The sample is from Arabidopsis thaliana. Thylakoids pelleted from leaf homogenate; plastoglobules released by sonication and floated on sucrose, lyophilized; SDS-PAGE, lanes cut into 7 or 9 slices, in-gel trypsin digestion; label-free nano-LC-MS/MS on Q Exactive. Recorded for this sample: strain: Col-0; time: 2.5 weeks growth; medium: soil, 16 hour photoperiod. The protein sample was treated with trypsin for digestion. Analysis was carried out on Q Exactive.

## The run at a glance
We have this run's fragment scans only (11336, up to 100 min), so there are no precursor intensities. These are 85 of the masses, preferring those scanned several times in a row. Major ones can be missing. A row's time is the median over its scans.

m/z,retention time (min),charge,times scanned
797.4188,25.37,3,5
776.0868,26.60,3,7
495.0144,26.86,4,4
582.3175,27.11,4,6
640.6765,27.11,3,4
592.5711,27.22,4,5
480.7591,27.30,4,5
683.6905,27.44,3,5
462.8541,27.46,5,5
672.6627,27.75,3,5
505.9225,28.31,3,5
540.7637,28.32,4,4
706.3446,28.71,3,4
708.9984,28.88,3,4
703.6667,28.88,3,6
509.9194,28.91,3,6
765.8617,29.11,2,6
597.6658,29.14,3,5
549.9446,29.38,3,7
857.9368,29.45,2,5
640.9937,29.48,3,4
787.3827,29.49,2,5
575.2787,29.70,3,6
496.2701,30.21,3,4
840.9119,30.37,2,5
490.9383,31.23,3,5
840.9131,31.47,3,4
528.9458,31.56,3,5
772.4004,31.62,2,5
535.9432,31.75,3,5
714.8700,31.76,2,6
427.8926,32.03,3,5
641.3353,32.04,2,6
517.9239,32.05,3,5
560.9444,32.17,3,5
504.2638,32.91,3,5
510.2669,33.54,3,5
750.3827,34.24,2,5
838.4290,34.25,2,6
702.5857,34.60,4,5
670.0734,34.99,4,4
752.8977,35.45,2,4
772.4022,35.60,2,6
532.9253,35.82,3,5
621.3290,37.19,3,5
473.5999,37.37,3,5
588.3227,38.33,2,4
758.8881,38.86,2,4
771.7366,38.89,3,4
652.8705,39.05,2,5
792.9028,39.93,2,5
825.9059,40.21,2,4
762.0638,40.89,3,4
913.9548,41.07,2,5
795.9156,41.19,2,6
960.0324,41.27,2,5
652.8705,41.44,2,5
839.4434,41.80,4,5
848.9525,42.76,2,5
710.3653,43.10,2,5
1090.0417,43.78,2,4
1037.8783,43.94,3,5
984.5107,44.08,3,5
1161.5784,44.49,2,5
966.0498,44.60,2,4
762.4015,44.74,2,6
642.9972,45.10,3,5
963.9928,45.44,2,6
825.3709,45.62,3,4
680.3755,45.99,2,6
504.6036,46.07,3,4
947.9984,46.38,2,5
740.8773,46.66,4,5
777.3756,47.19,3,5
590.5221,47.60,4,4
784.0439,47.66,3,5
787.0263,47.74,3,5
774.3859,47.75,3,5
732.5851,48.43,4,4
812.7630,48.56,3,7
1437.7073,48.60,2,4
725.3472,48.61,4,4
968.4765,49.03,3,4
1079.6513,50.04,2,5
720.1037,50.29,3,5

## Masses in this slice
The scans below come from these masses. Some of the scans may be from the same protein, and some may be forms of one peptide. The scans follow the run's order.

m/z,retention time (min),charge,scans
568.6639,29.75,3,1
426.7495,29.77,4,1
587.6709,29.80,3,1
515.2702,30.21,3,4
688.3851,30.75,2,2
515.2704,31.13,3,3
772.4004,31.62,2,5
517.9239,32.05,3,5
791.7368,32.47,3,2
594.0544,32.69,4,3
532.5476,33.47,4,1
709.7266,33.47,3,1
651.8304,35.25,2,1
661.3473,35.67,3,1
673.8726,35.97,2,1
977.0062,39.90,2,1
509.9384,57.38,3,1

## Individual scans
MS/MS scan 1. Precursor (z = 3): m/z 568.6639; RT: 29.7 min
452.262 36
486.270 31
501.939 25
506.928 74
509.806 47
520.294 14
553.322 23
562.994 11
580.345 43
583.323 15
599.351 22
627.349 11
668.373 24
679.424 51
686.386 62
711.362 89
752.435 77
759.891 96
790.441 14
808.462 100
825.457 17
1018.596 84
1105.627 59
Annotated peaks:
580.345  y_5
679.424  y_6
808.462  y_7
1018.596  y_9
509.806  y_9^2
1105.627  y_10
553.322  y_10^2
752.435  y_14^2
599.351  b_6
686.386  b_7
790.441  y_7-18
452.262  y_8-18^2
668.373  b_7-18
562.994  precursor-17^3
Candidate: SIGKNVSPIEVKFTGK (good)
Source protein: Photosystem I reaction center subunit II-1, chloroplastic (psaD1, Q9S7H1) (or a close relative)

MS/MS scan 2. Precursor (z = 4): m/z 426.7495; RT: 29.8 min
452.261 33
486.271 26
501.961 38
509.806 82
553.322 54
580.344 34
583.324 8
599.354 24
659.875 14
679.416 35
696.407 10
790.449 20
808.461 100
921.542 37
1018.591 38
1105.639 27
Same neutral mass as scan 1, in a different charge state and at about the same time. Recurring here: scan 1's b_6, y_5, y_6, y_7, y_9, y_9^2, y_10 and y_10^2.
Annotated peaks:
580.344  y_5
679.416  y_6
808.461  y_7
921.542  y_8
1018.591  y_9
509.806  y_9^2
1105.639  y_10
553.322  y_10^2
659.875  y_12^2
501.961  y_14^3
599.354  b_6
790.449  y_7-18
452.261  y_8-18^2
Candidate: SIGKNVSPIEVKFTGK (firm)
Source protein: Photosystem I reaction center subunit II-1, chloroplastic (psaD1, Q9S7H1) (or a close relative)

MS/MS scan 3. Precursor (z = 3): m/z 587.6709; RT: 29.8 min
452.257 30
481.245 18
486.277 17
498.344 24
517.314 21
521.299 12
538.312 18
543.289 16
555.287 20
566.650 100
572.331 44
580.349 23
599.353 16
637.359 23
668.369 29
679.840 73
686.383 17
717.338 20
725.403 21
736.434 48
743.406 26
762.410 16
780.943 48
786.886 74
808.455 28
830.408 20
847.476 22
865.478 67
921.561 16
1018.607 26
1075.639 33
Annotated peaks:
452.257  y_4
637.359  y_5
736.434  y_6
865.478  y_7
538.312  y_9^2
780.943  y_14^2
599.353  b_6
686.383  b_7
847.476  y_7-18
668.369  b_7-18
Candidate: SIGKNVSPIEVK(cam)FTGK (speculative)
Source protein: Photosystem I reaction center subunit II-1, chloroplastic (psaD1, Q9S7H1) (or a close relative), if the peptide is right

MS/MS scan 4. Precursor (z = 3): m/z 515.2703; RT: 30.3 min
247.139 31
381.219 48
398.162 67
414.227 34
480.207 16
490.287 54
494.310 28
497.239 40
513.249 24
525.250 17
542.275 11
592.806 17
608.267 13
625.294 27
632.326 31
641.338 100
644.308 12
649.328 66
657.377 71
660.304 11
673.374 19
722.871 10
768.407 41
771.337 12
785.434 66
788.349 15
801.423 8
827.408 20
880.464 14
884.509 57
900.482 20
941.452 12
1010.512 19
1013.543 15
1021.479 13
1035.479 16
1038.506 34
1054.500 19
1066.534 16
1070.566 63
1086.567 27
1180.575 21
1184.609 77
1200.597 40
Annotated peaks:
381.219  y_3
494.310  y_4
657.377  y_5
785.434  y_6
884.509  y_7
1013.543  y_8
1070.566  y_9
1184.609  y_10
592.806  y_10^2
649.328  y_11^2
722.871  y_12^2
247.139  b_2
660.304  b_6
768.407  y_6-17
513.249  b_5-18
542.275  QYLH internal
Candidate: VFP(ox)NGEVQYLHPK (good)
Source protein: Photosystem I reaction center subunit II-1, chloroplastic (psaD1, Q9S7H1) (or a close relative)

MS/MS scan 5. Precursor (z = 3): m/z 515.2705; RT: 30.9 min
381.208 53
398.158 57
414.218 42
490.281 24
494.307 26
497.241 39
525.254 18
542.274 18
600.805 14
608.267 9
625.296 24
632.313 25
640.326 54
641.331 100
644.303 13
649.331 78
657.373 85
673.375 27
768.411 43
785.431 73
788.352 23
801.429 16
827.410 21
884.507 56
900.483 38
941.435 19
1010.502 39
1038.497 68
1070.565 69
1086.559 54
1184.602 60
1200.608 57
Annotated peaks: -
Candidate: unknown

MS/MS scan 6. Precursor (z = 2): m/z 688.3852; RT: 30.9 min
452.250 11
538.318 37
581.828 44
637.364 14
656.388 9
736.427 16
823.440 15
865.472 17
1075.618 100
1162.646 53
Annotated peaks:
452.250  y_4
637.364  y_5
736.427  y_6
865.472  y_7
1075.618  y_9
538.318  y_9^2
1162.646  y_10
581.828  y_10^2
Candidate: NVSPIEVK(cam)FTGK (good)
Source protein: Photosystem I reaction center subunit II-1, chloroplastic (psaD1, Q9S7H1) (or a close relative)

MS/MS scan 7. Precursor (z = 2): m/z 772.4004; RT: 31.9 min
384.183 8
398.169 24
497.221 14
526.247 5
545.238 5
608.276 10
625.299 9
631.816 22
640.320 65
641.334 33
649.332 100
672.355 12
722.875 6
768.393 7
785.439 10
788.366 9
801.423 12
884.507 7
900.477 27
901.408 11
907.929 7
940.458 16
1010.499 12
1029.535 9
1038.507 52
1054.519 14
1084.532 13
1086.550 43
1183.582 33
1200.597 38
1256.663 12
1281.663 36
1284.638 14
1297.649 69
Annotated peaks:
801.423  y_6
900.477  y_7
1029.535  y_8
1086.550  y_9
1200.597  y_10
1297.649  y_11
649.332  y_11^2
722.875  y_12^2
1284.638  b_11
1183.582  y_10-17
640.320  y_11-18^2
398.169  PNGE internal
Candidate: VFPNGEVQYLHP(ox)K (fair) / VFPNGEVQYLH(ox)PK (speculative)
Source protein: Photosystem I reaction center subunit II-1, chloroplastic (psaD1, Q9S7H1) (or a close relative), if the peptide is right

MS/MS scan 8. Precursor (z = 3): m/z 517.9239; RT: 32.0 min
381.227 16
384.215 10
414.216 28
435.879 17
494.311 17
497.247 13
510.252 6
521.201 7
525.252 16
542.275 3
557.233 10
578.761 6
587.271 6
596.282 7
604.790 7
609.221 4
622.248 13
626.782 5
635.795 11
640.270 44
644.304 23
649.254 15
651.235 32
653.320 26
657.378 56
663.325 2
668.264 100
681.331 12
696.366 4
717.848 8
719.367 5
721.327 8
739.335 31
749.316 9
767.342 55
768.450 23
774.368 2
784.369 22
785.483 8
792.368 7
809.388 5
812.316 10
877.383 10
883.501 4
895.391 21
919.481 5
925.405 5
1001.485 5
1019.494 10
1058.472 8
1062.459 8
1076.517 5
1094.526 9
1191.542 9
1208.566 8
Against scan 4, this peptide measures about 7.96 Da heavier. Shared peaks include scan 4's y_3, y_4 and y_5. Shifted by that mass, divided by the ion's charge: scan 4's b_6 to 668.264, y_11^2 to 653.320.
Annotated peaks:
381.227  y_3
494.311  y_4
657.378  y_5
1094.526  y_9
1208.566  y_10
604.790  y_10^2
653.320  y_11^2
435.879  y_11^3
668.264  b_6
767.342  b_7
895.391  b_8
1058.472  b_9
1019.494  y_8-18
510.252  y_8-18^2
1076.517  y_9-18
1191.542  y_10-17
596.282  y_10-17^2
644.304  y_11-18^2
717.848  y_12-18^2
497.247  b_5-18
651.235  b_6-17
749.316  b_7-18
877.383  b_8-18
640.270  a_6
414.216  YLH internal
521.201  PNGE(al)V internal
542.275  QYLH internal
649.254  PNGE(al)VQ internal
Candidate: VFPNGEVQYLHPK with an aluminium ion in place of three protons (+23.958 Da); the site is not settled (good)
Source protein: Photosystem I reaction center subunit II-1, chloroplastic (psaD1, Q9S7H1) (or a close relative)

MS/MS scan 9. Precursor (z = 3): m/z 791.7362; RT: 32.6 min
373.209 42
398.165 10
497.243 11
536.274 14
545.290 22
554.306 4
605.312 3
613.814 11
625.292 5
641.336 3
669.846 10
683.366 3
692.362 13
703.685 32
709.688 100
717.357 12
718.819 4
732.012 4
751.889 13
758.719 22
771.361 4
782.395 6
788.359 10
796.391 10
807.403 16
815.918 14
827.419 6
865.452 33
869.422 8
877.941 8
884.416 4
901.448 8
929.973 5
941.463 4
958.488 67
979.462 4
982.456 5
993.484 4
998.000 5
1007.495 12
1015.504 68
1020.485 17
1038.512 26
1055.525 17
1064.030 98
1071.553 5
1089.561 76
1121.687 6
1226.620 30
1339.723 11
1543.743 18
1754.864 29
Against scan 8, this peptide measures about 821.44 Da heavier. Shifted by that mass, divided by the ion's charge: that scan's y_10^2 to 1015.504 (y_17^2 here), y_11^2 to 1064.030 (y_18^2 here), y_11^3 to 709.688 (y_18^3 here).
Annotated peaks:
373.209  y_3
536.274  y_4
692.362  y_6
1089.561  y_9
1226.620  y_10
613.814  y_10^2
751.889  y_12^2
815.918  y_13^2
865.452  y_14^2
929.973  y_15^2
958.488  y_16^2
1015.504  y_17^2
1064.030  y_18^2
709.688  y_18^3
1071.553  y_9-18
1055.525  y_18-17^2
398.165  PNGE internal
625.292  PNGEVQ internal
717.357  PK(cam)DGVY internal
Candidate: VFPNGEVQYLHPK(cam)DGVYPEK (fair)
Source protein: Photosystem I reaction center subunit II-1, chloroplastic (psaD1, Q9S7H1) (or a close relative), if the peptide is right

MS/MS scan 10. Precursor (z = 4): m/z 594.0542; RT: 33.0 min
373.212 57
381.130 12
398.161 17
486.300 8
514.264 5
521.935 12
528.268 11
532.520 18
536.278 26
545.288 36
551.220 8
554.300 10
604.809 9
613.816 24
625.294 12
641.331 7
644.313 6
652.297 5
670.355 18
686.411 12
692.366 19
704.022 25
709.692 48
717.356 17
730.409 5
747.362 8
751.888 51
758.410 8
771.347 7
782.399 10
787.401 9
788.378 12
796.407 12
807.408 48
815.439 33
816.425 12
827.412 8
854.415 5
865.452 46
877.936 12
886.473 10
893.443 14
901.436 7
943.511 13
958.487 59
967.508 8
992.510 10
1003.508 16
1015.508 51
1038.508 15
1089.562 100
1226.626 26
Annotated peaks:
373.212  y_3
536.278  y_4
692.366  y_6
992.510  y_8
1089.562  y_9
545.288  y_9^2
1226.626  y_10
613.816  y_10^2
670.355  y_11^2
751.888  y_12^2
865.452  y_14^2
958.487  y_16^2
1015.508  y_17^2
709.692  y_18^3
532.520  y_18^4
644.313  b_6
604.809  y_10-18^2
807.408  y_13-17^2
854.415  b_8-17
554.300  PK(cam)DGV internal
625.294  PNGEVQ internal
717.356  PK(cam)DGVY internal
Candidate: VFPNGEVQYLHPK(cam)DGVYPEK (fair)
Source protein: Photosystem I reaction center subunit II-1, chloroplastic (psaD1, Q9S7H1) (or a close relative), if the peptide is right

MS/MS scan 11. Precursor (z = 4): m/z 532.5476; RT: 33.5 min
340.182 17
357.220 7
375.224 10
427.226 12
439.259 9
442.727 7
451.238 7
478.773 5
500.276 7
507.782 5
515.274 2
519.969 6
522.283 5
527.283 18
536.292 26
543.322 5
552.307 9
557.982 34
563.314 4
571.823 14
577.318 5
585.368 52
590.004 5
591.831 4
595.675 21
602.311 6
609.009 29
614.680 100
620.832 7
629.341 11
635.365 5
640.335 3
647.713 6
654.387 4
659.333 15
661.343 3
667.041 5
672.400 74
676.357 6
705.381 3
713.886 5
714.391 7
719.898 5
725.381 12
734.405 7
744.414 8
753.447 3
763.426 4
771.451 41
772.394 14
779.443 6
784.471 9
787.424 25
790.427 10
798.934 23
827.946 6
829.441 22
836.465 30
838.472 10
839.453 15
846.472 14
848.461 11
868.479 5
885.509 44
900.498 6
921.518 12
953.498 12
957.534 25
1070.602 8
Annotated peaks:
375.224  y_3
585.368  y_5
672.400  y_6
771.451  y_7
885.509  y_8
1070.602  y_10
779.443  y_14^2
519.969  y_14^3
836.465  y_15^2
557.982  y_15^3
595.675  y_16^3
921.518  y_17^2
614.680  y_17^3
647.713  y_18^3
357.220  y_3-18
654.387  y_6-18
753.447  y_7-18
868.479  y_8-17
827.946  y_15-17^2
439.259  PIEV internal
515.274  LNMR internal
Candidate: EGVGLNMRSIGKNVSPIEVK (firm)
Source protein: Photosystem I reaction center subunit II-1, chloroplastic (psaD1, Q9S7H1) (or a close relative)

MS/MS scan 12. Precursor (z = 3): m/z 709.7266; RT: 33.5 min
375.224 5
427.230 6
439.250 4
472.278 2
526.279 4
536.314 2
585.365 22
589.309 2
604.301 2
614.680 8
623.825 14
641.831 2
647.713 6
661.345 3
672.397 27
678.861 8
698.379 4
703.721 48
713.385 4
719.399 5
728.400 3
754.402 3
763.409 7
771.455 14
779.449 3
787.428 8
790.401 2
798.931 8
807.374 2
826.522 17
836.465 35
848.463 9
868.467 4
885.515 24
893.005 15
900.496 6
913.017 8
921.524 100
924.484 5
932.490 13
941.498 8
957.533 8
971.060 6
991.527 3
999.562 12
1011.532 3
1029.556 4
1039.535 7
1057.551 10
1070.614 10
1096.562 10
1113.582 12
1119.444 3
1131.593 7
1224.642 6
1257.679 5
The same neutral mass as scan 11, at another charge and at about the same time. The peaks in common include that scan's y_6, y_7, y_8, y_10, y_14^2, y_15^2, y_17^2 and y_17^3.
Annotated peaks:
375.224  y_3
585.365  y_5
672.397  y_6
771.455  y_7
885.515  y_8
1070.614  y_10
779.449  y_14^2
836.465  y_15^2
893.005  y_16^2
921.524  y_17^2
614.680  y_17^3
971.060  y_18^2
999.562  y_19^2
1057.551  b_10
678.861  b_13^2
728.400  b_14^2
941.498  b_18^2
868.467  y_8-17
913.017  y_17-17^2
1039.535  b_10-18
1096.562  b_11-18
1224.642  b_12-18
719.399  b_14-18^2
763.409  b_15-17^2
932.490  b_18-18^2
1029.556  a_10
703.721  precursor-18^3
Candidate: EGVGLNMRSIGKNVSPIEVK (firm)
Source protein: Photosystem I reaction center subunit II-1, chloroplastic (psaD1, Q9S7H1) (or a close relative)

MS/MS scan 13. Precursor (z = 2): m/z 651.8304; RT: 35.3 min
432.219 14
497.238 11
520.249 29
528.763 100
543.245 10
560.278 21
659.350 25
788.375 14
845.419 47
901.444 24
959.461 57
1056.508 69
Compared with scan 8, this peptide measures about 249.10 Da lighter. Shifted by that mass, divided by the ion's charge: scan 8's y_9 to 845.419 (y_7 here), y_10 to 959.461 (y_8 here), y_11^2 to 528.763 (y_9^2 here).
Annotated peaks:
432.219  y_3
560.278  y_4
659.350  y_5
845.419  y_7
959.461  y_8
1056.508  y_9
528.763  y_9^2
520.249  y_9-17^2
497.238  PNGEV internal
Candidate: VFPNGEVQYLH (firm)
Source protein: Photosystem I reaction center subunit II-1, chloroplastic (psaD1, Q9S7H1) (or a close relative)

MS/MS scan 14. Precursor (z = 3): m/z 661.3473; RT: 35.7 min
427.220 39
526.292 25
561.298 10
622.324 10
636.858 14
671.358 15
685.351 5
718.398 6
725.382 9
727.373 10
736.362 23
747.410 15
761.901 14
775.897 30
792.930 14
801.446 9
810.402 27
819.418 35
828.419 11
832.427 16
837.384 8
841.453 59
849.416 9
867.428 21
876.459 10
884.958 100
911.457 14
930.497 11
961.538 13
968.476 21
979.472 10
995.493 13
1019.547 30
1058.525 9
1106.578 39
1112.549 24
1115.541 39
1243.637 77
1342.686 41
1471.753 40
Relative to scan 6, this peptide measures about 606.26 Da heavier. Shifted by that mass, divided by the ion's charge: that scan's y_5 to 1243.637 (y_10 here), y_7 to 1471.753 (y_12 here), y_9^2 to 841.453 (y_14^2 here), y_10^2 to 884.958 (y_15^2 here).
Annotated peaks:
810.402  y_6
867.428  y_7
968.476  y_8
1115.541  y_9
1243.637  y_10
622.324  y_10^2
1471.753  y_12
792.930  y_13^2
841.453  y_14^2
561.298  y_14^3
884.958  y_15^2
849.416  y_7-18
727.373  y_12-18^2
876.459  y_15-17^2
427.220  SPIE internal
Candidate: NVSPIEVKFTGK(cam)QSYDL (fair)
Source protein: Photosystem I reaction center subunit II-1, chloroplastic (psaD1, Q9S7H1) (or a close relative), if the peptide is right

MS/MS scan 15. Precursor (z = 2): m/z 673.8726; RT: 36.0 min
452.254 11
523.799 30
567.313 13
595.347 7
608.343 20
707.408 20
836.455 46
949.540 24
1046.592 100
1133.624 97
Compared with scan 6, the neutral mass is about 29.03 Da lighter. The peaks in common include scan 6's y_4. Shifted by that mass, divided by the ion's charge: that scan's y_5 to 608.343, y_6 to 707.408, y_7 to 836.455, y_9 to 1046.592, y_9^2 to 523.799.
Annotated peaks:
452.254  y_4
608.343  y_5
707.408  y_6
836.455  y_7
949.540  y_8
1046.592  y_9
523.799  y_9^2
1133.624  y_10
567.313  y_10^2
595.347  PIEVK(fo) internal
Candidate: NVSPIEVK(fo)FTGK (good)
Source protein: Photosystem I reaction center subunit II-1, chloroplastic (psaD1, Q9S7H1) (or a close relative)

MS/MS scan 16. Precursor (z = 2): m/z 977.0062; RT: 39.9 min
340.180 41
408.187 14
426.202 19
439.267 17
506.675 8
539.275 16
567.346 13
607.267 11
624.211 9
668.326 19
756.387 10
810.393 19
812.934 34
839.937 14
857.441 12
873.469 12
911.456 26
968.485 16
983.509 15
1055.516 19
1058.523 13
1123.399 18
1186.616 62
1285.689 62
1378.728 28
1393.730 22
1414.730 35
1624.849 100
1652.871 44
Annotated peaks:
810.393  y_7
911.456  y_8
1058.523  y_9
1186.616  y_10
1285.689  y_11
1414.730  y_12
1624.849  y_14
812.934  y_14^2
426.202  b_4
539.275  b_5
668.326  b_6
607.267  y_5-18
408.187  b_4-18
968.485  precursor-17^2
Candidate: (fo)-NVSPIEVKFTGKQSYDL (fair) / NVS(fo)PIEVKFTGKQSYDL (speculative)
Source protein: Photosystem I reaction center subunit II-1, chloroplastic (psaD1, Q9S7H1) (or a close relative)

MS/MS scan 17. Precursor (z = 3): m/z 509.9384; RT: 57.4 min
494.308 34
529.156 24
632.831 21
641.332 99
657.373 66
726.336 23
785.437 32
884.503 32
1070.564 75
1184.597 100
Against scan 4, this peptide measures about 16.00 Da lighter. The peaks in common include scan 4's y_4, y_5, y_6, y_7, y_9 and y_10. Shifted by that mass, divided by the ion's charge: that scan's y_11^2 to 641.332.
Annotated peaks:
494.308  y_4
657.373  y_5
785.437  y_6
884.503  y_7
1070.564  y_9
1184.597  y_10
641.332  y_11^2
632.831  y_11-17^2
726.336  b_7-17
Candidate: VFPNGEVQYLHPK (firm)
Source protein: Photosystem I reaction center subunit II-1, chloroplastic (psaD1, Q9S7H1) (or a close relative)

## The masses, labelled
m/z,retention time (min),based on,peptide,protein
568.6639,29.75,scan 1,SIGKNVSPIEVKFTGK,psaD1 (or a close relative)
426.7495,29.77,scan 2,SIGKNVSPIEVKFTGK,psaD1 (or a close relative)
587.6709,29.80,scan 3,SIGKNVSPIEVK(cam)FTGK (only a guess),"psaD1 (or a close relative), if the peptide is right"
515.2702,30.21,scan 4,VFP(ox)NGEVQYLHPK,psaD1 (or a close relative)
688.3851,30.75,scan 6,NVSPIEVK(cam)FTGK,psaD1 (or a close relative)
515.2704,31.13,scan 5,not assigned,-
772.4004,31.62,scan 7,VFPNGEVQYLHP(ox)K (uncertain),"psaD1 (or a close relative), if the peptide is right"
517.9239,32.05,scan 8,"VFPNGEVQYLHPK, carrying an aluminium ion in place of three protons (+23.958 Da) at an undetermined site",psaD1 (or a close relative)
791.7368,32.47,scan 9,VFPNGEVQYLHPK(cam)DGVYPEK (uncertain),"psaD1 (or a close relative), if the peptide is right"
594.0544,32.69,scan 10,VFPNGEVQYLHPK(cam)DGVYPEK (uncertain),"psaD1 (or a close relative), if the peptide is right"
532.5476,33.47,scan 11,EGVGLNMRSIGKNVSPIEVK,psaD1 (or a close relative)
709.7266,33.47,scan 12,EGVGLNMRSIGKNVSPIEVK,psaD1 (or a close relative)
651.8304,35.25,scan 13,VFPNGEVQYLH,psaD1 (or a close relative)
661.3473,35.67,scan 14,NVSPIEVKFTGK(cam)QSYDL (uncertain),"psaD1 (or a close relative), if the peptide is right"
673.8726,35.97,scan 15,NVSPIEVK(fo)FTGK,psaD1 (or a close relative)
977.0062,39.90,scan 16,(fo)-NVSPIEVKFTGKQSYDL (site uncertain),psaD1 (or a close relative)
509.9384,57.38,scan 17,VFPNGEVQYLHPK,psaD1 (or a close relative)

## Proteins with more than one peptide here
- Scans 1, 2, 4, 6, 8, 11, 12, 13, 15, 16 and 17: 6 peptides of Photosystem I reaction center subunit II-1, chloroplastic (psaD1, Q9S7H1). These scans cover residues 155-167 and 180-208 of its 208 residues. Each could also come from a close relative. Scans 3, 7, 9, 10 and 14 may belong here too.